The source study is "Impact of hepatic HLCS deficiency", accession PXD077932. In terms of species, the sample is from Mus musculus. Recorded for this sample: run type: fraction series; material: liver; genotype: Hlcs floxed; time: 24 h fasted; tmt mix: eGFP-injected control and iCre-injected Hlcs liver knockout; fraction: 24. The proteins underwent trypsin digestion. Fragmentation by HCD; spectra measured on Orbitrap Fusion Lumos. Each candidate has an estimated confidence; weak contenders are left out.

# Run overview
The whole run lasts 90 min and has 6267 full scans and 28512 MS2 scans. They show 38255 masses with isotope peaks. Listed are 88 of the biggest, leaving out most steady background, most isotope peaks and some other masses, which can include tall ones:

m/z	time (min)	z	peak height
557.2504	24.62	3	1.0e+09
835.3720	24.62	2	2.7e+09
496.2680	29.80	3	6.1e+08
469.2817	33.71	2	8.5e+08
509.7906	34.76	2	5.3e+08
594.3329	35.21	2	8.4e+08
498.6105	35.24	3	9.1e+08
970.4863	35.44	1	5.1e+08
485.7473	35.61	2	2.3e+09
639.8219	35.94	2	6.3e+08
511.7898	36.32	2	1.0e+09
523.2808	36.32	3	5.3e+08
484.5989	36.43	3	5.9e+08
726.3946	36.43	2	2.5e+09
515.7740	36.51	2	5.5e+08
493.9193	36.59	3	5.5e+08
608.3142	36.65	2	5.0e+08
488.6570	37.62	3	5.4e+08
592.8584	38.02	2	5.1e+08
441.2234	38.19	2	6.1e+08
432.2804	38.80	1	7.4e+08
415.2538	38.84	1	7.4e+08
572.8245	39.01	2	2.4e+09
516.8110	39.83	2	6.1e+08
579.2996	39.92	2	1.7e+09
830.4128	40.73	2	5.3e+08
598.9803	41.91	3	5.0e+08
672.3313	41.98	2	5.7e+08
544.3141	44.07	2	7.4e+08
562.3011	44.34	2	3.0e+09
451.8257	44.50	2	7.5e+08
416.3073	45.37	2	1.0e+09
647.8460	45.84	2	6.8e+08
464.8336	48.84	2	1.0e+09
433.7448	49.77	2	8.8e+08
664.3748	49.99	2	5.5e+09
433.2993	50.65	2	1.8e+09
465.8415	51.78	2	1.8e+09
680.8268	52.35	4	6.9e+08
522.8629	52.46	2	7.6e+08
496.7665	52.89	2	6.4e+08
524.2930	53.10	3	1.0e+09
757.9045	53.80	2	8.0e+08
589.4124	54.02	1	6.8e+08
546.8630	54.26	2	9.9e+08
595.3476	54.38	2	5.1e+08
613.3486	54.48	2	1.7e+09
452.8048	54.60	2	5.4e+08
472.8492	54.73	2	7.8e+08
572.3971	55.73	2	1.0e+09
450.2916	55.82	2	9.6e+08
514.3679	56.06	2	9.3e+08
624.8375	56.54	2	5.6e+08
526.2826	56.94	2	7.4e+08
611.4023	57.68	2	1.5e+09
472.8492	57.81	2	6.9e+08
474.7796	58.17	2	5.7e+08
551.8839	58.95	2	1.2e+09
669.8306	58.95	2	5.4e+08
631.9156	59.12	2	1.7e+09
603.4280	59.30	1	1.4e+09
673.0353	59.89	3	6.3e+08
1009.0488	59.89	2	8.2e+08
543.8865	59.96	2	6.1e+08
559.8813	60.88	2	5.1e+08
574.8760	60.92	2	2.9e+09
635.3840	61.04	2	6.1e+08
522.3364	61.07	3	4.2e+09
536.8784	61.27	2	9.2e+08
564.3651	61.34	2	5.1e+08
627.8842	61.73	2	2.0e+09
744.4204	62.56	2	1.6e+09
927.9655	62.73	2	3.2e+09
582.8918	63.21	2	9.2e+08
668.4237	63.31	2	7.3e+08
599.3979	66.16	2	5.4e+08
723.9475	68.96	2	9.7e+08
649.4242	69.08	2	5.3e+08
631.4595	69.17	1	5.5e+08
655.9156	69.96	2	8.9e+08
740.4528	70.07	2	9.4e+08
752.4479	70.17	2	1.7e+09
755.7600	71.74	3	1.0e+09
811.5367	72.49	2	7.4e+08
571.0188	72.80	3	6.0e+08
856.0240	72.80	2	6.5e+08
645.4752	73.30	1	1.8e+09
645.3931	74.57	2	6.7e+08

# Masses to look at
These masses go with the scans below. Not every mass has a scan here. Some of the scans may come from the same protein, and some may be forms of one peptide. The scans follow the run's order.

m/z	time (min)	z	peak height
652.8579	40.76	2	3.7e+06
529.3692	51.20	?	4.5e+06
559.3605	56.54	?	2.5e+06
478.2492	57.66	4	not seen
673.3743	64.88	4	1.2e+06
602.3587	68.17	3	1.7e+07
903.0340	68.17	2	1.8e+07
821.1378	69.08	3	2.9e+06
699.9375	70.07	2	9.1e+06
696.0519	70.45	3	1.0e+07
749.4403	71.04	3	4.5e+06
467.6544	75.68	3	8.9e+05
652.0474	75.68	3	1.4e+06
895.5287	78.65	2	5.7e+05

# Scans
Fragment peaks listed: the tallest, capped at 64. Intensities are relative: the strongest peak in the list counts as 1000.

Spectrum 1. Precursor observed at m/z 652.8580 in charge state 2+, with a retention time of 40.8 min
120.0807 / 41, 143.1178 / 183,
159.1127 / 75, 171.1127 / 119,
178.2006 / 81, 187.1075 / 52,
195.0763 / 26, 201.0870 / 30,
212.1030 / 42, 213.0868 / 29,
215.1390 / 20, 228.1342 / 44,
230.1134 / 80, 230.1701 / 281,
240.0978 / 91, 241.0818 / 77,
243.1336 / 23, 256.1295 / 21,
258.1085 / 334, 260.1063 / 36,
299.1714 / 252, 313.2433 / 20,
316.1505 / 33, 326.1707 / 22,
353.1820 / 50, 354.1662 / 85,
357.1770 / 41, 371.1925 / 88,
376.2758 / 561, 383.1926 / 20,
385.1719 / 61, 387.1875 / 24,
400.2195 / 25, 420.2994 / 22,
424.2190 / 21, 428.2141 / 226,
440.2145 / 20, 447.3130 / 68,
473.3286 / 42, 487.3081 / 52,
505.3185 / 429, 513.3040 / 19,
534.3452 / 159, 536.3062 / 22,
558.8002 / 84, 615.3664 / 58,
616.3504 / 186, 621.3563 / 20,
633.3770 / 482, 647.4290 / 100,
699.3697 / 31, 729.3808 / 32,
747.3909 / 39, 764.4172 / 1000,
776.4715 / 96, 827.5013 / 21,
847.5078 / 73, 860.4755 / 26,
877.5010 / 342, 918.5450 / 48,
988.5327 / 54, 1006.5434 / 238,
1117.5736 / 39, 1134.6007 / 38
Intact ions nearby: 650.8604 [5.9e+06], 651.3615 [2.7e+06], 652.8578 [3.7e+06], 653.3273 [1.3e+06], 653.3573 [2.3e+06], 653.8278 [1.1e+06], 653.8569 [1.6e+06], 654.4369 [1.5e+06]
Candidate peptides:
1) AVQEIMQEK[TMT6plex] - 0.99
Protein: Trifunctional purine biosynthetic protein adenosine-3 (Gart, Q64737)
Marked peaks:
120.0807 / 41 (none), 143.1178 / 183 (a2),
159.1127 / 75 (none), 171.1127 / 119 (b2),
178.2006 / 81 (none), 187.1075 / 52 (none),
195.0763 / 26 (none), 201.0870 / 30 (none),
212.1030 / 42 (none), 213.0868 / 29 (none),
215.1390 / 20 (int EI-CO), 228.1342 / 44 (int VQ),
230.1134 / 80 (int QE-CO), 230.1701 / 281 (tag ion),
240.0978 / 91 (int QE-H2O), 241.0818 / 77 (none),
243.1336 / 23 (int EI), 256.1295 / 21 (none),
258.1085 / 334 (int QE), 260.1063 / 36 (int MQ),
299.1714 / 252 (b3), 313.2433 / 20 (none),
316.1505 / 33 (none), 326.1707 / 22 (none),
353.1820 / 50 (int QEI-H2O), 354.1662 / 85 (none),
357.1770 / 41 (int VQE), 371.1925 / 88 (int QEI),
376.2758 / 561 (y1), 383.1926 / 20 (none),
385.1719 / 61 (none), 387.1875 / 24 (none),
400.2195 / 25 (a4), 420.2994 / 22 (none),
424.2190 / 21 (none), 428.2141 / 226 (b4),
440.2145 / 20 (none), 447.3130 / 68 (none),
473.3286 / 42 (none), 487.3081 / 52 (y2-H2O),
505.3185 / 429 (y2), 513.3040 / 19 (none),
534.3452 / 159 (none), 536.3062 / 22 (none),
558.8002 / 84 (y7-H2O(2+)), 615.3664 / 58 (y3-H2O),
616.3504 / 186 (y3-NH3), 621.3563 / 20 (none),
633.3770 / 482 (y3), 647.4290 / 100 (none),
699.3697 / 31 (none), 729.3808 / 32 (none),
747.3909 / 39 (y4-NH3), 764.4172 / 1000 (y4),
776.4715 / 96 (none), 827.5013 / 21 (none),
847.5078 / 73 (none), 860.4755 / 26 (y5-NH3),
877.5010 / 342 (y5), 918.5450 / 48 (none),
988.5327 / 54 (y6-H2O), 1006.5434 / 238 (y6),
1117.5736 / 39 (y7-NH3), 1134.6007 / 38 (y7)

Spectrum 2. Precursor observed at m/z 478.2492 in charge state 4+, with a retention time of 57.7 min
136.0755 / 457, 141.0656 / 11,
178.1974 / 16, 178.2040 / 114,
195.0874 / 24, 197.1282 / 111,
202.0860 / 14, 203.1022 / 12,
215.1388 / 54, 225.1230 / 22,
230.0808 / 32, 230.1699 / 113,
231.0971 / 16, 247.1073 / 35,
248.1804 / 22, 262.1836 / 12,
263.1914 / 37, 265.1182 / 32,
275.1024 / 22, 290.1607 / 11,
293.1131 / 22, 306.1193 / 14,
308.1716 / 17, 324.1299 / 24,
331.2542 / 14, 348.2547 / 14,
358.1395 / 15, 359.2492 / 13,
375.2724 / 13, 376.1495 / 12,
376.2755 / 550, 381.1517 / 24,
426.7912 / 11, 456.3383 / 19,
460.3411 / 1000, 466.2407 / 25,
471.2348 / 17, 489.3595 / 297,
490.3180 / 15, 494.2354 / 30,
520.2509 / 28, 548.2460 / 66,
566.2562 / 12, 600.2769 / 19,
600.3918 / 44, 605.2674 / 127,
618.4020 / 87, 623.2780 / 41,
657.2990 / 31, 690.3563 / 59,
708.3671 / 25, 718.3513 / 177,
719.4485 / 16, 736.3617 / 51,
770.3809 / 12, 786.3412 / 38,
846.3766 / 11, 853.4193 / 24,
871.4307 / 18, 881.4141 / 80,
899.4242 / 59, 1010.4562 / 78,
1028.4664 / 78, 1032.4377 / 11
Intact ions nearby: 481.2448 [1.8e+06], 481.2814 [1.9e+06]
Candidate peptides:
1) ELGEHGLYEYTELK[TMT6plex] - 0.99
Protein: Aldehyde dehydrogenase 1A1 (Aldh1a1, P24549) (or a close relative)
Marked peaks:
136.0755 / 457 (imm. Y), 141.0656 / 11 (none),
178.1974 / 16 (none), 178.2040 / 114 (none),
195.0874 / 24 (int HG), 197.1282 / 111 (none),
202.0860 / 14 (none), 203.1022 / 12 (int TE-CO),
215.1388 / 54 (a2), 225.1230 / 22 (b2-H2O),
230.0808 / 32 (none), 230.1699 / 113 (tag ion),
231.0971 / 16 (int TE), 247.1073 / 35 (int YT-H2O),
248.1804 / 22 (none), 262.1836 / 12 (none),
263.1914 / 37 (none), 265.1182 / 32 (int YT),
275.1024 / 22 (int YE-H2O), 290.1607 / 11 (none),
293.1131 / 22 (int YE), 306.1193 / 14 (int GEH-H2O),
308.1716 / 17 (int HGL), 324.1299 / 24 (int GEH),
331.2542 / 14 (none), 348.2547 / 14 (none),
358.1395 / 15 (none), 359.2492 / 13 (y1-NH3),
375.2724 / 13 (none), 376.1495 / 12 (none),
376.2755 / 550 (y1), 381.1517 / 24 (int GEHG),
426.7912 / 11 (none), 456.3383 / 19 (none),
460.3411 / 1000 (none), 466.2407 / 25 (none),
471.2348 / 17 (int HGLY), 489.3595 / 297 (y2),
490.3180 / 15 (none), 494.2354 / 30 (none),
520.2509 / 28 (none), 548.2460 / 66 (b5-H2O),
566.2562 / 12 (b5), 600.2769 / 19 (none),
600.3918 / 44 (y3-H2O), 605.2674 / 127 (b6-H2O),
618.4020 / 87 (y3), 623.2780 / 41 (b6),
657.2990 / 31 (none), 690.3563 / 59 (none),
708.3671 / 25 (a7), 718.3513 / 177 (b7-H2O),
719.4485 / 16 (y4), 736.3617 / 51 (b7),
770.3809 / 12 (none), 786.3412 / 38 (none),
846.3766 / 11 (none), 853.4193 / 24 (none),
871.4307 / 18 (a8), 881.4141 / 80 (b8-H2O),
899.4242 / 59 (b8), 1010.4562 / 78 (b9-H2O),
1028.4664 / 78 (b9), 1032.4377 / 11 (none)

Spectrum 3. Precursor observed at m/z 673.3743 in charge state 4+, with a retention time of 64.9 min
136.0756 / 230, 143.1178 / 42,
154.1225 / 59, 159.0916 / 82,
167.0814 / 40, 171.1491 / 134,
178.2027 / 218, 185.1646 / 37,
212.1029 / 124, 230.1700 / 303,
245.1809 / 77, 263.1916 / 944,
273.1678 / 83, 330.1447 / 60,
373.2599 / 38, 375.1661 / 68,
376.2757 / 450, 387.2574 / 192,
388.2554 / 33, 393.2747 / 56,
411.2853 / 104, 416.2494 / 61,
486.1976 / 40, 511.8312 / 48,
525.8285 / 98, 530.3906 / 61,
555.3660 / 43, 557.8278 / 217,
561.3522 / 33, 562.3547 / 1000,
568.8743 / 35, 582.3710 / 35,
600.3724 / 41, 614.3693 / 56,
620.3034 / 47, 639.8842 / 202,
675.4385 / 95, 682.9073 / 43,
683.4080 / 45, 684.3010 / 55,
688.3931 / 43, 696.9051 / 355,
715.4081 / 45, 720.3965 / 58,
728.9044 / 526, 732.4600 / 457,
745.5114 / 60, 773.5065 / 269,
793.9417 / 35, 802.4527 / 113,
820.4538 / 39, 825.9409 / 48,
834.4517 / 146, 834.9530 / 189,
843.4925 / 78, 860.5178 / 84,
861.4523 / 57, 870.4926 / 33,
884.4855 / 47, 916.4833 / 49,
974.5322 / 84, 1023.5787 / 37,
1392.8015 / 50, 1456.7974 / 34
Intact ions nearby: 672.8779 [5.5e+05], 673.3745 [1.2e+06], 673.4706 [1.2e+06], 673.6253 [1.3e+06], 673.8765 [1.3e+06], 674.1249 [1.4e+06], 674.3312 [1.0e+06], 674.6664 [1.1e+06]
Candidate peptides:
1) [TMT6plex]-WK[TMT6plex]PPM[Oxidation]IDNPNYQGIWK[TMT6plex] - 0.95
Protein: Calnexin (Canx, P35564)
Marked peaks:
136.0756 / 230 (imm. Y), 143.1178 / 42 (none),
154.1225 / 59 (none), 159.0916 / 82 (imm. W),
167.0814 / 40 (none), 171.1491 / 134 (none),
178.2027 / 218 (none), 185.1646 / 37 (none),
212.1029 / 124 (int NP), 230.1700 / 303 (tag ion),
245.1809 / 77 (none), 263.1916 / 944 (none),
273.1678 / 83 (y2-NH3(2+)), 330.1447 / 60 (none),
373.2599 / 38 (none), 375.1661 / 68 (int PNY),
376.2757 / 450 (y1), 387.2574 / 192 (b2(2+)),
388.2554 / 33 (a1), 393.2747 / 56 (none),
411.2853 / 104 (none), 416.2494 / 61 (b1),
486.1976 / 40 (none), 511.8312 / 48 (none),
525.8285 / 98 (none), 530.3906 / 61 (none),
555.3660 / 43 (none), 557.8278 / 217 (b5(2+)),
561.3522 / 33 (none), 562.3547 / 1000 (y2),
568.8743 / 35 (none), 582.3710 / 35 (none),
600.3724 / 41 (none), 614.3693 / 56 (b6(2+)),
620.3034 / 47 (none), 639.8842 / 202 (none),
675.4385 / 95 (y3), 682.9073 / 43 (none),
683.4080 / 45 (none), 684.3010 / 55 (int PPM[Oxidation]IDN),
688.3931 / 43 (none), 696.9051 / 355 (none),
715.4081 / 45 (none), 720.3965 / 58 (b8-NH3(2+)),
728.9044 / 526 (b8(2+)), 732.4600 / 457 (y4),
745.5114 / 60 (a2), 773.5065 / 269 (b2),
793.9417 / 35 (none), 802.4527 / 113 (none),
820.4538 / 39 (none), 825.9409 / 48 (b10-NH3(2+)),
834.4517 / 146 (b10(2+)), 834.9530 / 189 (b10(2+) M+1),
843.4925 / 78 (y5-NH3), 860.5178 / 84 (y5),
861.4523 / 57 (none), 870.4926 / 33 (none),
884.4855 / 47 (none), 916.4833 / 49 (none),
974.5322 / 84 (none), 1023.5787 / 37 (y6),
1392.8015 / 50 (b8-CH4SO), 1456.7974 / 34 (b8)

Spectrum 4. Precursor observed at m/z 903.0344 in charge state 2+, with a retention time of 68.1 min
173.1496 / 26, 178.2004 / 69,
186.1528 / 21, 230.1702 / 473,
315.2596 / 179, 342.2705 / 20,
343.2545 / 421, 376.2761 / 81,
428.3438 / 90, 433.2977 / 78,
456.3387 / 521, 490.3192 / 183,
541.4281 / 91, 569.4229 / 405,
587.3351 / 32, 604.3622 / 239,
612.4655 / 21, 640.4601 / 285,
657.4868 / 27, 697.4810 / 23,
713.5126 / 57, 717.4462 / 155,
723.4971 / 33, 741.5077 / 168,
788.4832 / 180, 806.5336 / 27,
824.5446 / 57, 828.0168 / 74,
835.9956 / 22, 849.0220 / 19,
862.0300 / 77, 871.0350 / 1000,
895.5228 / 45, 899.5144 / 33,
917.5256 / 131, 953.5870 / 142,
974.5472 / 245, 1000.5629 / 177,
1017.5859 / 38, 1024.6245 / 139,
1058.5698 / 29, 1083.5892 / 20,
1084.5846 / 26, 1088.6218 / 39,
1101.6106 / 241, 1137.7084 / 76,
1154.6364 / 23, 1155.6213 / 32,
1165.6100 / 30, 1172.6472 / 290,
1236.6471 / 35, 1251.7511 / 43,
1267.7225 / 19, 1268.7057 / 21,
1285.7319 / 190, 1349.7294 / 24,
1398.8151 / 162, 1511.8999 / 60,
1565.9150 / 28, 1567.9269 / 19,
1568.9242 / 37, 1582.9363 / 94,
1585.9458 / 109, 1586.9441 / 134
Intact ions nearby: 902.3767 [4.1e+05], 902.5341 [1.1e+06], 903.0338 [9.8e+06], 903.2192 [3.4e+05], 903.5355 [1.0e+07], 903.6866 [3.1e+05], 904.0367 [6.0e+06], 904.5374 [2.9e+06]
Candidate peptides:
1) [TMT6plex]-LLLATM[Oxidation]EALNGGK[TMT6plex] - 0.99
Protein: Aldehyde dehydrogenase 1A1 (Aldh1a1, P24549)
Marked peaks:
173.1496 / 26 (none), 178.2004 / 69 (none),
186.1528 / 21 (none), 230.1702 / 473 (tag ion),
315.2596 / 179 (a1), 342.2705 / 20 (none),
343.2545 / 421 (b1), 376.2761 / 81 (y1),
428.3438 / 90 (a2), 433.2977 / 78 (y2),
456.3387 / 521 (b2), 490.3192 / 183 (y3),
541.4281 / 91 (a3), 569.4229 / 405 (b3),
587.3351 / 32 (y4-NH3), 604.3622 / 239 (y4),
612.4655 / 21 (a4), 640.4601 / 285 (b4),
657.4868 / 27 (none), 697.4810 / 23 (none),
713.5126 / 57 (a5), 717.4462 / 155 (y5),
723.4971 / 33 (b5-H2O), 741.5077 / 168 (b5),
788.4832 / 180 (y6), 806.5336 / 27 (none),
824.5446 / 57 (b6-CH4SO), 828.0168 / 74 (none),
835.9956 / 22 (none), 849.0220 / 19 (none),
862.0300 / 77 (none), 871.0350 / 1000 (p-CH4SO(2+)),
895.5228 / 45 (none), 899.5144 / 33 (y7-H2O),
917.5256 / 131 (y7), 953.5870 / 142 (b7-CH4SO),
974.5472 / 245 (none), 1000.5629 / 177 (y8-CH4SO),
1017.5859 / 38 (b7), 1024.6245 / 139 (b8-CH4SO),
1058.5698 / 29 (none), 1083.5892 / 20 (none),
1084.5846 / 26 (none), 1088.6218 / 39 (b8),
1101.6106 / 241 (y9-CH4SO), 1137.7084 / 76 (b9-CH4SO),
1154.6364 / 23 (none), 1155.6213 / 32 (none),
1165.6100 / 30 (y9), 1172.6472 / 290 (y10-CH4SO),
1236.6471 / 35 (y10), 1251.7511 / 43 (b10-CH4SO),
1267.7225 / 19 (none), 1268.7057 / 21 (none),
1285.7319 / 190 (y11-CH4SO), 1349.7294 / 24 (y11),
1398.8151 / 162 (y12-CH4SO), 1511.8999 / 60 (none),
1565.9150 / 28 (none), 1567.9269 / 19 (none),
1568.9242 / 37 (none), 1582.9363 / 94 (none),
1585.9458 / 109 (none), 1586.9441 / 134 (none)

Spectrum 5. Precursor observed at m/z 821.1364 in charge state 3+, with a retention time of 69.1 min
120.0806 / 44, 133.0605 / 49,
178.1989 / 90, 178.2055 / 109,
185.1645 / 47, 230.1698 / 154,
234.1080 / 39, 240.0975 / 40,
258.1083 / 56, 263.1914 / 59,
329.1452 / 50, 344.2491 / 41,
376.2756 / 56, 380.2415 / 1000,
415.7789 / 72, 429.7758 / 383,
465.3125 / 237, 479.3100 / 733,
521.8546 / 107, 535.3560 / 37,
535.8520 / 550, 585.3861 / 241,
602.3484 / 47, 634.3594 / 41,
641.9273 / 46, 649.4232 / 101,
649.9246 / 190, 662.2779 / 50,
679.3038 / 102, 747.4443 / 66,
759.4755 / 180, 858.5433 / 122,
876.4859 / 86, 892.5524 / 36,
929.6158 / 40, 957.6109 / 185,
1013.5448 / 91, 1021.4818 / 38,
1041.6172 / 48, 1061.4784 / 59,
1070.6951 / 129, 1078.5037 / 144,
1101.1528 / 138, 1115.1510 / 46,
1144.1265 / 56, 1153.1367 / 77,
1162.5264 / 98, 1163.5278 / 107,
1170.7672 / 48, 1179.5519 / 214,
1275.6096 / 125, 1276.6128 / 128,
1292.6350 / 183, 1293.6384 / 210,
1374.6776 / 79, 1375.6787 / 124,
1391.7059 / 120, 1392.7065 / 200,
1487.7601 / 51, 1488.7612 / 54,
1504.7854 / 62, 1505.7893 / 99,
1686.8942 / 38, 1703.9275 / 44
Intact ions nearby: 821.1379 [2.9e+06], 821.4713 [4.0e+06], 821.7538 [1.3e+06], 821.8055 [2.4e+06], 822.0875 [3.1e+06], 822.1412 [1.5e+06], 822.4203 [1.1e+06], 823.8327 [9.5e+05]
Candidate peptides:
1) [TMT6plex]-K[TMT6plex]GDVVIVLTGWRPGSGFTN - 0.99
Protein: Pyruvate kinase PKM (Pkm, P52480)
Marked peaks:
120.0806 / 44 (imm. F), 133.0605 / 49 (y1),
178.1989 / 90 (none), 178.2055 / 109 (none),
185.1645 / 47 (none), 230.1698 / 154 (tag ion),
234.1080 / 39 (y2), 240.0975 / 40 (none),
258.1083 / 56 (none), 263.1914 / 59 (none),
329.1452 / 50 (none), 344.2491 / 41 (none),
376.2756 / 56 (none), 380.2415 / 1000 (b3(2+)),
415.7789 / 72 (none), 429.7758 / 383 (b4(2+)),
465.3125 / 237 (none), 479.3100 / 733 (b5(2+)),
521.8546 / 107 (none), 535.3560 / 37 (none),
535.8520 / 550 (b6(2+)), 585.3861 / 241 (b7(2+)),
602.3484 / 47 (none), 634.3594 / 41 (none),
641.9273 / 46 (b8(2+)), 649.4232 / 101 (none),
649.9246 / 190 (none), 662.2779 / 50 (y7-NH3),
679.3038 / 102 (y7), 747.4443 / 66 (none),
759.4755 / 180 (b3), 858.5433 / 122 (b4),
876.4859 / 86 (none), 892.5524 / 36 (none),
929.6158 / 40 (a5), 957.6109 / 185 (b5),
1013.5448 / 91 (none), 1021.4818 / 38 (y9),
1041.6172 / 48 (none), 1061.4784 / 59 (y10-NH3),
1070.6951 / 129 (b6), 1078.5037 / 144 (y10),
1101.1528 / 138 (none), 1115.1510 / 46 (none),
1144.1265 / 56 (none), 1153.1367 / 77 (none),
1162.5264 / 98 (y11-NH3), 1163.5278 / 107 (y11-NH3 M+1),
1170.7672 / 48 (none), 1179.5519 / 214 (y11),
1275.6096 / 125 (y12-NH3), 1276.6128 / 128 (y12-NH3 M+1),
1292.6350 / 183 (y12), 1293.6384 / 210 (y12 M+1),
1374.6776 / 79 (y13-NH3), 1375.6787 / 124 (y13-NH3 M+1),
1391.7059 / 120 (y13), 1392.7065 / 200 (y13 M+1),
1487.7601 / 51 (y14-NH3), 1488.7612 / 54 (y14-NH3 M+1),
1504.7854 / 62 (y14), 1505.7893 / 99 (y14 M+1),
1686.8942 / 38 (none), 1703.9275 / 44 (none)

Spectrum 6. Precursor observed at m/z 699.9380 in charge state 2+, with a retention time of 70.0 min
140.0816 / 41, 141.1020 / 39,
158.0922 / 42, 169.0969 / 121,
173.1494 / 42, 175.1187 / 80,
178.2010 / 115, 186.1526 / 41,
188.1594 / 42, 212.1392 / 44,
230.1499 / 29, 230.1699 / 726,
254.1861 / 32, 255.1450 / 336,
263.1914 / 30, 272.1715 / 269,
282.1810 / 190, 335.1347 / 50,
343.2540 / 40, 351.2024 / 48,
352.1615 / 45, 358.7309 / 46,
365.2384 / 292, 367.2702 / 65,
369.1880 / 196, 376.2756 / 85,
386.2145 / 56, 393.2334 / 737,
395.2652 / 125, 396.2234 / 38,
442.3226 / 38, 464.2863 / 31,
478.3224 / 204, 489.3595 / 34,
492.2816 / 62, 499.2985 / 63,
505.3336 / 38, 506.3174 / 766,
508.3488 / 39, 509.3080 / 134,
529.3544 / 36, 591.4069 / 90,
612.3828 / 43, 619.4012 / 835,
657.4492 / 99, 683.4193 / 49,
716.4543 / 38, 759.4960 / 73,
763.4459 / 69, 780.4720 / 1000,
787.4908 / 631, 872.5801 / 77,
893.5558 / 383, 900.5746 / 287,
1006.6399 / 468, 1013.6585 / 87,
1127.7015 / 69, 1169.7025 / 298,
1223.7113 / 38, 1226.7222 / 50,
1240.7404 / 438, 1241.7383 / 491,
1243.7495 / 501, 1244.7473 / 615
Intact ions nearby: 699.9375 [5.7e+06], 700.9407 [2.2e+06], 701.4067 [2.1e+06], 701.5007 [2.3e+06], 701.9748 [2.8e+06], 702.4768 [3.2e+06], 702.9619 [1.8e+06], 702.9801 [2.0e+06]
Candidate peptides:
1) [TMT6plex]-YLLPAILNPR - 0.99
Protein: von Willebrand factor A domain-containing protein 5A (Vwa5a, Q99KC8)
Marked peaks:
140.0816 / 41 (none), 141.1020 / 39 (int PA-CO),
158.0922 / 42 (y1-NH3), 169.0969 / 121 (int PA),
173.1494 / 42 (none), 175.1187 / 80 (y1),
178.2010 / 115 (none), 186.1526 / 41 (none),
188.1594 / 42 (none), 212.1392 / 44 (none),
230.1499 / 29 (none), 230.1699 / 726 (tag ion),
254.1861 / 32 (none), 255.1450 / 336 (y2-NH3),
263.1914 / 30 (none), 272.1715 / 269 (y2),
282.1810 / 190 (int LPA), 335.1347 / 50 (none),
343.2540 / 40 (none), 351.2024 / 48 (none),
352.1615 / 45 (none), 358.7309 / 46 (none),
365.2384 / 292 (a1), 367.2702 / 65 (none),
369.1880 / 196 (y3-NH3), 376.2756 / 85 (none),
386.2145 / 56 (y3), 393.2334 / 737 (b1),
395.2652 / 125 (int LLPA), 396.2234 / 38 (none),
442.3226 / 38 (none), 464.2863 / 31 (none),
478.3224 / 204 (a2), 489.3595 / 34 (none),
492.2816 / 62 (none), 499.2985 / 63 (y4),
505.3336 / 38 (none), 506.3174 / 766 (b2),
508.3488 / 39 (none), 509.3080 / 134 (int PAILN),
529.3544 / 36 (none), 591.4069 / 90 (a3),
612.3828 / 43 (y5), 619.4012 / 835 (b3),
657.4492 / 99 (none), 683.4193 / 49 (y6),
716.4543 / 38 (b4), 759.4960 / 73 (a5),
763.4459 / 69 (y7-NH3), 780.4720 / 1000 (y7),
787.4908 / 631 (b5), 872.5801 / 77 (a6),
893.5558 / 383 (y8), 900.5746 / 287 (b6),
1006.6399 / 468 (y9), 1013.6585 / 87 (b7),
1127.7015 / 69 (b8), 1169.7025 / 298 (none),
1223.7113 / 38 (none), 1226.7222 / 50 (none),
1240.7404 / 438 (none), 1241.7383 / 491 (none),
1243.7495 / 501 (none), 1244.7473 / 615 (none)

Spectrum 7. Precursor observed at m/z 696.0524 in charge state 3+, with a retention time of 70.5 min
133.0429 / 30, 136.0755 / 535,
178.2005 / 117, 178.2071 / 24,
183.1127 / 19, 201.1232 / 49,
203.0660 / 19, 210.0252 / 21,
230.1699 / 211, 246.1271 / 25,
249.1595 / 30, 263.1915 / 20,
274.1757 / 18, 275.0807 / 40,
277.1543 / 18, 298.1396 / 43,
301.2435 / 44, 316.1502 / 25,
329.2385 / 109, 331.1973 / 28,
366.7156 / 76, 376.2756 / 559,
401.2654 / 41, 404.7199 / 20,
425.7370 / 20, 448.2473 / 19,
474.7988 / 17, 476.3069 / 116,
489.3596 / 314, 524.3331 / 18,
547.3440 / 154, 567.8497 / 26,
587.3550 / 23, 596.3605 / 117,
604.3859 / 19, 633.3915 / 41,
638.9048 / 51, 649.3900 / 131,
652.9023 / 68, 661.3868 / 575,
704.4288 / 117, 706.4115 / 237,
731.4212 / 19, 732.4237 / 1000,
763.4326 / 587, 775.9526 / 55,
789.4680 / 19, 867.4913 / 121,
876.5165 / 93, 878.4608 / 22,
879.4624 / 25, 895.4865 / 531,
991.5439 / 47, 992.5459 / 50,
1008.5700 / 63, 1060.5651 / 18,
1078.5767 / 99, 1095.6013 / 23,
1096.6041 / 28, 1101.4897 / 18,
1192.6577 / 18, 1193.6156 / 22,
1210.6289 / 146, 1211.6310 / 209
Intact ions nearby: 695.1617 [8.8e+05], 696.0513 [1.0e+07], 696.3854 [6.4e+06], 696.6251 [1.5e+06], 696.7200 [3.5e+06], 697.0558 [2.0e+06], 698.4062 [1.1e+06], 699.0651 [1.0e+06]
Candidate peptides:
1) [TMT6plex]-VFANAYLSDLGGC[Carbamidomethyl]IK[TMT6plex] - 0.99
Protein: Aldehyde dehydrogenase 1A1 (Aldh1a1, P24549)
Marked peaks:
133.0429 / 30 (imm. C(cam)), 136.0755 / 535 (imm. Y),
178.2005 / 117 (none), 178.2071 / 24 (none),
183.1127 / 19 (int LS-H2O), 201.1232 / 49 (int LS),
203.0660 / 19 (int SD), 210.0252 / 21 (none),
230.1699 / 211 (tag ion), 246.1271 / 25 (none),
249.1595 / 30 (int YL-CO), 263.1915 / 20 (none),
274.1757 / 18 (none), 275.0807 / 40 (int GGC[Carbamidomethyl]),
277.1543 / 18 (int YL), 298.1396 / 43 (int LSD-H2O),
301.2435 / 44 (a1), 316.1502 / 25 (int LSD),
329.2385 / 109 (b1), 331.1973 / 28 (none),
366.7156 / 76 (none), 376.2756 / 559 (y1),
401.2654 / 41 (none), 404.7199 / 20 (none),
425.7370 / 20 (none), 448.2473 / 19 (none),
474.7988 / 17 (none), 476.3069 / 116 (b2),
489.3596 / 314 (y2), 524.3331 / 18 (none),
547.3440 / 154 (b3), 567.8497 / 26 (none),
587.3550 / 23 (none), 596.3605 / 117 (none),
604.3859 / 19 (none), 633.3915 / 41 (a4),
638.9048 / 51 (none), 649.3900 / 131 (y3),
652.9023 / 68 (none), 661.3868 / 575 (b4),
704.4288 / 117 (a5), 706.4115 / 237 (y4),
731.4212 / 19 (none), 732.4237 / 1000 (b5),
763.4326 / 587 (y5), 775.9526 / 55 (none),
789.4680 / 19 (none), 867.4913 / 121 (a6),
876.5165 / 93 (y6), 878.4608 / 22 (b6-NH3),
879.4624 / 25 (y14(2+)), 895.4865 / 531 (b6),
991.5439 / 47 (y7), 992.5459 / 50 (y7 M+1),
1008.5700 / 63 (b7), 1060.5651 / 18 (y8-H2O),
1078.5767 / 99 (y8), 1095.6013 / 23 (b8),
1096.6041 / 28 (b8 M+1), 1101.4897 / 18 (none),
1192.6577 / 18 (none), 1193.6156 / 22 (none),
1210.6289 / 146 (b9), 1211.6310 / 209 (b9 M+1)

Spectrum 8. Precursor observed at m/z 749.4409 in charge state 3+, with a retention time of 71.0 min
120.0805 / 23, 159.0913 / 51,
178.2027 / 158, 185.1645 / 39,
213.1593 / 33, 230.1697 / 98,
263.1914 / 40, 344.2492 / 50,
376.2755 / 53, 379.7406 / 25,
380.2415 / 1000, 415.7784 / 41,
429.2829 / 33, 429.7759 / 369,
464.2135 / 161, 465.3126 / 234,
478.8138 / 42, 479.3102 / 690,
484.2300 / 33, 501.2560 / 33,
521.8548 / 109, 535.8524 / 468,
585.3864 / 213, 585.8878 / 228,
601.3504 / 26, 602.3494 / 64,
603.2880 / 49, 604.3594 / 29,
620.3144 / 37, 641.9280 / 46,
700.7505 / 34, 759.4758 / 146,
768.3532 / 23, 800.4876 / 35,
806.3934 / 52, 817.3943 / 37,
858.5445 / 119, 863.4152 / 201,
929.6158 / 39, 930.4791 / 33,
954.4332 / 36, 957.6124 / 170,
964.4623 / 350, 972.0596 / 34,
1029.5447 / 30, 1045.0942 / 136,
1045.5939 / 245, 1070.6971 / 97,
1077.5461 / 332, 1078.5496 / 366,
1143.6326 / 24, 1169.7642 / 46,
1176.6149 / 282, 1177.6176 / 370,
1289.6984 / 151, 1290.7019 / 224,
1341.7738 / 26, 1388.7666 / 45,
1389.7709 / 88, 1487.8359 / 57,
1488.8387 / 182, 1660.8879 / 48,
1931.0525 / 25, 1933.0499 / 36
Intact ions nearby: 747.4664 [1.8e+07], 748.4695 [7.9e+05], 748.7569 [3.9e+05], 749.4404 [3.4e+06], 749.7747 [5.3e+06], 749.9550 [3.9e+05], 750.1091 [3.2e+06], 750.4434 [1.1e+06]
Compared with scan 5, the neutral mass is about 215.09 Da lighter. Shared peaks include that scan's b4, b4(2+), b5, b5(2+), b6, b6(2+), b7(2+) and b8(2+). Moved by the same mass: that scan's y7 to 464.21 (y5 here), y9 to 806.39 (y7 here), y10 to 863.42 (y8 here), y11 to 964.46 (y9 here), y12 to 1077.55 (y10 here).
Candidate peptides:
1) [TMT6plex]-K[TMT6plex]GDVVIVLTGWRPGSGF - 0.99
Protein: Pyruvate kinase PKM (Pkm, P52480)
Marked peaks:
120.0805 / 23 (imm. F), 159.0913 / 51 (imm. W),
178.2027 / 158 (none), 185.1645 / 39 (int VI-CO),
213.1593 / 33 (int VI), 230.1697 / 98 (tag ion),
263.1914 / 40 (none), 344.2492 / 50 (none),
376.2755 / 53 (none), 379.7406 / 25 (none),
380.2415 / 1000 (b3(2+)), 415.7784 / 41 (none),
429.2829 / 33 (none), 429.7759 / 369 (b4(2+)),
464.2135 / 161 (y5), 465.3126 / 234 (none),
478.8138 / 42 (none), 479.3102 / 690 (b5(2+)),
484.2300 / 33 (none), 501.2560 / 33 (int TGWR),
521.8548 / 109 (none), 535.8524 / 468 (b6(2+)),
585.3864 / 213 (b7(2+)), 585.8878 / 228 (b7(2+) M+1),
601.3504 / 26 (none), 602.3494 / 64 (none),
603.2880 / 49 (y6-NH3), 604.3594 / 29 (none),
620.3144 / 37 (y6), 641.9280 / 46 (b8(2+)),
700.7505 / 34 (none), 759.4758 / 146 (b3),
768.3532 / 23 (none), 800.4876 / 35 (none),
806.3934 / 52 (y7), 817.3943 / 37 (none),
858.5445 / 119 (b4), 863.4152 / 201 (y8),
929.6158 / 39 (a5), 930.4791 / 33 (none),
954.4332 / 36 (none), 957.6124 / 170 (b5),
964.4623 / 350 (y9), 972.0596 / 34 (none),
1029.5447 / 30 (none), 1045.0942 / 136 (none),
1045.5939 / 245 (none), 1070.6971 / 97 (b6),
1077.5461 / 332 (y10), 1078.5496 / 366 (y10 M+1),
1143.6326 / 24 (none), 1169.7642 / 46 (b7),
1176.6149 / 282 (y11), 1177.6176 / 370 (y11 M+1),
1289.6984 / 151 (y12), 1290.7019 / 224 (y12 M+1),
1341.7738 / 26 (none), 1388.7666 / 45 (y13),
1389.7709 / 88 (none), 1487.8359 / 57 (y14),
1488.8387 / 182 (none), 1660.8879 / 48 (none),
1931.0525 / 25 (none), 1933.0499 / 36 (none)

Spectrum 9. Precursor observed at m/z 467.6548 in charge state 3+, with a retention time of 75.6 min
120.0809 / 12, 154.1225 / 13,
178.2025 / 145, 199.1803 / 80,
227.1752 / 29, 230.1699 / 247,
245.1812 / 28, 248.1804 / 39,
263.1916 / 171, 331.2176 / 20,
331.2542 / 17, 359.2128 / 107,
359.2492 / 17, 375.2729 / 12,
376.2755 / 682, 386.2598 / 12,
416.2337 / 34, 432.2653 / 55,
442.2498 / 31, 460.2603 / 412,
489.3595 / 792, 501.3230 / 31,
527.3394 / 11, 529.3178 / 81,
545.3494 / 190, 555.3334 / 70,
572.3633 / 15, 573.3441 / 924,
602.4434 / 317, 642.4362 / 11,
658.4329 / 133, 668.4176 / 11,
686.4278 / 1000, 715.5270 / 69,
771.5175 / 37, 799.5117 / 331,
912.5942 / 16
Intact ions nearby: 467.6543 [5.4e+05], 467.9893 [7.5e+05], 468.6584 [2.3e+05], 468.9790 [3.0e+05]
Candidate peptides:
1) [TMT6plex]-ETLLLLLK[TMT6plex] - 0.95
Protein: von Willebrand factor A domain-containing protein 5A (Vwa5a, Q99KC8)
Marked peaks:
120.0809 / 12 (none), 154.1225 / 13 (none),
178.2025 / 145 (none), 199.1803 / 80 (int LL-CO),
227.1752 / 29 (int LL), 230.1699 / 247 (tag ion),
245.1812 / 28 (y2(2+)), 248.1804 / 39 (none),
263.1916 / 171 (none), 331.2176 / 20 (a1),
331.2542 / 17 (none), 359.2128 / 107 (b1),
359.2492 / 17 (y1-NH3), 375.2729 / 12 (none),
376.2755 / 682 (y1), 386.2598 / 12 (none),
416.2337 / 34 (none), 432.2653 / 55 (a2),
442.2498 / 31 (b2-H2O), 460.2603 / 412 (b2),
489.3595 / 792 (y2), 501.3230 / 31 (none),
527.3394 / 11 (none), 529.3178 / 81 (none),
545.3494 / 190 (a3), 555.3334 / 70 (b3-H2O),
572.3633 / 15 (none), 573.3441 / 924 (b3),
602.4434 / 317 (y3), 642.4362 / 11 (none),
658.4329 / 133 (a4), 668.4176 / 11 (b4-H2O),
686.4278 / 1000 (b4), 715.5270 / 69 (y4),
771.5175 / 37 (a5), 799.5117 / 331 (b5),
912.5942 / 16 (b6)

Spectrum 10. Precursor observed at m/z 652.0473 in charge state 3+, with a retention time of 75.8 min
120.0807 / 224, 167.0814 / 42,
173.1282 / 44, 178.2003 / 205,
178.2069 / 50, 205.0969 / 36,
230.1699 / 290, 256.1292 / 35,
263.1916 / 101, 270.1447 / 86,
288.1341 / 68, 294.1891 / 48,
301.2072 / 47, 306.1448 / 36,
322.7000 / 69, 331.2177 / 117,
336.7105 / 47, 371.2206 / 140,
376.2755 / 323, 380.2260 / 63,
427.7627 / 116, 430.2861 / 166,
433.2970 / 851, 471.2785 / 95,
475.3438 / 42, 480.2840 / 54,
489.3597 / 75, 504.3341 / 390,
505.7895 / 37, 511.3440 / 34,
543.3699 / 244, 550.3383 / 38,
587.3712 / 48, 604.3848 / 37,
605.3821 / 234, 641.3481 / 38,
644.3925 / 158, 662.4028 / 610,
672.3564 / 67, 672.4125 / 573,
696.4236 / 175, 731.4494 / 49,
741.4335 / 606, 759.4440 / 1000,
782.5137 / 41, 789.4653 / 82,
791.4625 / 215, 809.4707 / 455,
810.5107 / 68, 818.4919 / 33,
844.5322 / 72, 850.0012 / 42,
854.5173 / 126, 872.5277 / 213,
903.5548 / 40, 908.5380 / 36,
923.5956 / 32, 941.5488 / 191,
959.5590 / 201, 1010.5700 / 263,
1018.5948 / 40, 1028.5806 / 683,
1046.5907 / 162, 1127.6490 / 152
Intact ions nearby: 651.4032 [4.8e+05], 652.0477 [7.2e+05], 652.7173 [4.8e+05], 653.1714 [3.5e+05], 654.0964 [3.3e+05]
Candidate peptides:
1) [TMT6plex]-TVLESISSVFGTAGK[TMT6plex] - 0.99
Protein: 24-hydroxycholesterol 7-alpha-hydroxylase (Cyp39a1, Q9JKJ9)
Marked peaks:
120.0807 / 224 (imm. F), 167.0814 / 42 (none),
173.1282 / 44 (none), 178.2003 / 205 (none),
178.2069 / 50 (none), 205.0969 / 36 (int FG),
230.1699 / 290 (tag ion), 256.1292 / 35 (none),
263.1916 / 101 (none), 270.1447 / 86 (none),
288.1341 / 68 (int FGT-H2O), 294.1891 / 48 (y4-H2O(2+)),
301.2072 / 47 (none), 306.1448 / 36 (int FGT),
322.7000 / 69 (y5-H2O(2+)), 331.2177 / 117 (b1),
336.7105 / 47 (none), 371.2206 / 140 (none),
376.2755 / 323 (y1), 380.2260 / 63 (none),
427.7627 / 116 (none), 430.2861 / 166 (b2),
433.2970 / 851 (y2), 471.2785 / 95 (none),
475.3438 / 42 (none), 480.2840 / 54 (none),
489.3597 / 75 (none), 504.3341 / 390 (y3),
505.7895 / 37 (none), 511.3440 / 34 (none),
543.3699 / 244 (b3), 550.3383 / 38 (none),
587.3712 / 48 (y4-H2O), 604.3848 / 37 (none),
605.3821 / 234 (y4), 641.3481 / 38 (none),
644.3925 / 158 (y5-H2O), 662.4028 / 610 (y5),
672.3564 / 67 (none), 672.4125 / 573 (b4),
696.4236 / 175 (none), 731.4494 / 49 (a5),
741.4335 / 606 (b5-H2O), 759.4440 / 1000 (b5),
782.5137 / 41 (none), 789.4653 / 82 (none),
791.4625 / 215 (y6-H2O), 809.4707 / 455 (y6),
810.5107 / 68 (none), 818.4919 / 33 (none),
844.5322 / 72 (a6), 850.0012 / 42 (none),
854.5173 / 126 (b6-H2O), 872.5277 / 213 (b6),
903.5548 / 40 (none), 908.5380 / 36 (y7),
923.5956 / 32 (none), 941.5488 / 191 (b7-H2O),
959.5590 / 201 (b7), 1010.5700 / 263 (none),
1018.5948 / 40 (a8), 1028.5806 / 683 (b8-H2O),
1046.5907 / 162 (b8), 1127.6490 / 152 (b9-H2O)

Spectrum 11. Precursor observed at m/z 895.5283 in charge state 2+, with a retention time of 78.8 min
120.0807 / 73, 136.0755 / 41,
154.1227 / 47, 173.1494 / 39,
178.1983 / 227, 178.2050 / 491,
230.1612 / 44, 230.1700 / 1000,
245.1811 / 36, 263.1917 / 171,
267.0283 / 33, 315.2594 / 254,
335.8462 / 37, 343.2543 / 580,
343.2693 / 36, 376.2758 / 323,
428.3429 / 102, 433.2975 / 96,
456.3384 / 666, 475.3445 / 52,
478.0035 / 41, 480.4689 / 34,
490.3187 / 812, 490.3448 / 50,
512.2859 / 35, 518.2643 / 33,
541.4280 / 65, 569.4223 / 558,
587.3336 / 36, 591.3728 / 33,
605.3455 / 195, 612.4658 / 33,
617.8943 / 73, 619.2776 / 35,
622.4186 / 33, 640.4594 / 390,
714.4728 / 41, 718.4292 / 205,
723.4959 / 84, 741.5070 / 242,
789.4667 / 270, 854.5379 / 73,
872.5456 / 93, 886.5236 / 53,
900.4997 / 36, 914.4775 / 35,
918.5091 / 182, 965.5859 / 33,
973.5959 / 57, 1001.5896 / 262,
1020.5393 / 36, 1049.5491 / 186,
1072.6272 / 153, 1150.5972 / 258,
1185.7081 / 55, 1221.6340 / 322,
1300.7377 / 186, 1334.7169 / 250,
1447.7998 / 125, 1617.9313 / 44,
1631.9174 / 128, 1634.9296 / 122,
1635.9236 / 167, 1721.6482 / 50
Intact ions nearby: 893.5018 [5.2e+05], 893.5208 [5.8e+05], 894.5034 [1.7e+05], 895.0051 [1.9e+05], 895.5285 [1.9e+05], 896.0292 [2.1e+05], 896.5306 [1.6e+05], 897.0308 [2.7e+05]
Relative to scan 4, the neutral mass is about 15.01 Da lighter. Shared peaks include that scan's b1, b2, b3, b4, b5, y1, y2 and y3. Moved by the same mass: scan 4's y9 to 1150.60, y10 to 1221.63, y11 to 1334.72.
Candidate peptides:
1) [TMT6plex]-LLLATMEALN[Deamidated]GGK[TMT6plex] - 0.99
Protein: Aldehyde dehydrogenase 1A1 (Aldh1a1, P24549)
Marked peaks:
120.0807 / 73 (none), 136.0755 / 41 (none),
154.1227 / 47 (none), 173.1494 / 39 (none),
178.1983 / 227 (none), 178.2050 / 491 (none),
230.1612 / 44 (none), 230.1700 / 1000 (tag ion),
245.1811 / 36 (none), 263.1917 / 171 (none),
267.0283 / 33 (none), 315.2594 / 254 (a1),
335.8462 / 37 (none), 343.2543 / 580 (b1),
343.2693 / 36 (none), 376.2758 / 323 (y1),
428.3429 / 102 (a2), 433.2975 / 96 (y2),
456.3384 / 666 (b2), 475.3445 / 52 (none),
478.0035 / 41 (none), 480.4689 / 34 (none),
490.3187 / 812 (y3), 490.3448 / 50 (none),
512.2859 / 35 (none), 518.2643 / 33 (none),
541.4280 / 65 (a3), 569.4223 / 558 (b3),
587.3336 / 36 (y4-H2O), 591.3728 / 33 (none),
605.3455 / 195 (y4), 612.4658 / 33 (a4),
617.8943 / 73 (none), 619.2776 / 35 (none),
622.4186 / 33 (none), 640.4594 / 390 (b4),
714.4728 / 41 (none), 718.4292 / 205 (y5),
723.4959 / 84 (b5-H2O), 741.5070 / 242 (b5),
789.4667 / 270 (y6), 854.5379 / 73 (b6-H2O),
872.5456 / 93 (b6), 886.5236 / 53 (p-H2O(2+)),
900.4997 / 36 (y7-H2O), 914.4775 / 35 (none),
918.5091 / 182 (y7), 965.5859 / 33 (none),
973.5959 / 57 (a7), 1001.5896 / 262 (b7),
1020.5393 / 36 (none), 1049.5491 / 186 (y8),
1072.6272 / 153 (b8), 1150.5972 / 258 (y9),
1185.7081 / 55 (b9), 1221.6340 / 322 (y10),
1300.7377 / 186 (b10), 1334.7169 / 250 (y11),
1447.7998 / 125 (y12), 1617.9313 / 44 (none),
1631.9174 / 128 (none), 1634.9296 / 122 (none),
1635.9236 / 167 (none), 1721.6482 / 50 (none)

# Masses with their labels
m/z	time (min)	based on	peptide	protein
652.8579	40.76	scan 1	AVQEIMQEK[TMT6plex]	Gart
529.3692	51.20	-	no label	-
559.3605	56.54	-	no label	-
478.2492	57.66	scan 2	ELGEHGLYEYTELK[TMT6plex]	Aldh1a1 (or a close relative)
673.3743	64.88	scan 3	[TMT6plex]-WK[TMT6plex]PPM[Oxidation]IDNPNYQGIWK[TMT6plex]	Canx
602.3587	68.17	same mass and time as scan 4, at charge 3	[TMT6plex]-LLLATM[Oxidation]EALNGGK[TMT6plex]	Aldh1a1
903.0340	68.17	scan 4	[TMT6plex]-LLLATM[Oxidation]EALNGGK[TMT6plex]	Aldh1a1
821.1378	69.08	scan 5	[TMT6plex]-K[TMT6plex]GDVVIVLTGWRPGSGFTN	Pkm
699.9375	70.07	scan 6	[TMT6plex]-YLLPAILNPR	Vwa5a
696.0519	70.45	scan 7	[TMT6plex]-VFANAYLSDLGGC[Carbamidomethyl]IK[TMT6plex]	Aldh1a1
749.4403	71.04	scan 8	[TMT6plex]-K[TMT6plex]GDVVIVLTGWRPGSGF	Pkm
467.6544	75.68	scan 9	[TMT6plex]-ETLLLLLK[TMT6plex]	Vwa5a
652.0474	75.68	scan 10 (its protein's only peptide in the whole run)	[TMT6plex]-TVLESISSVFGTAGK[TMT6plex]	Cyp39a1 (rests on one peptide)
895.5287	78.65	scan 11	[TMT6plex]-LLLATMEALN[Deamidated]GGK[TMT6plex]	Aldh1a1

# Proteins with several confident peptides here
- Scans 2, 4, 7 and 11: 3 peptides of Aldehyde dehydrogenase 1A1 (Aldh1a1, P24549). These scans cover residues 101-128 and 477-490 of its 501 residues. 1 of the peptides could also come from a close relative.
- Scans 5 and 8: 2 peptides of Pyruvate kinase PKM (Pkm, P52480). These scans cover residues 505-523 of its 531 residues.
- Scans 6 and 9: 2 peptides of von Willebrand factor A domain-containing protein 5A (Vwa5a, Q99KC8). These scans cover residues 143-152 and 311-318 of its 793 residues.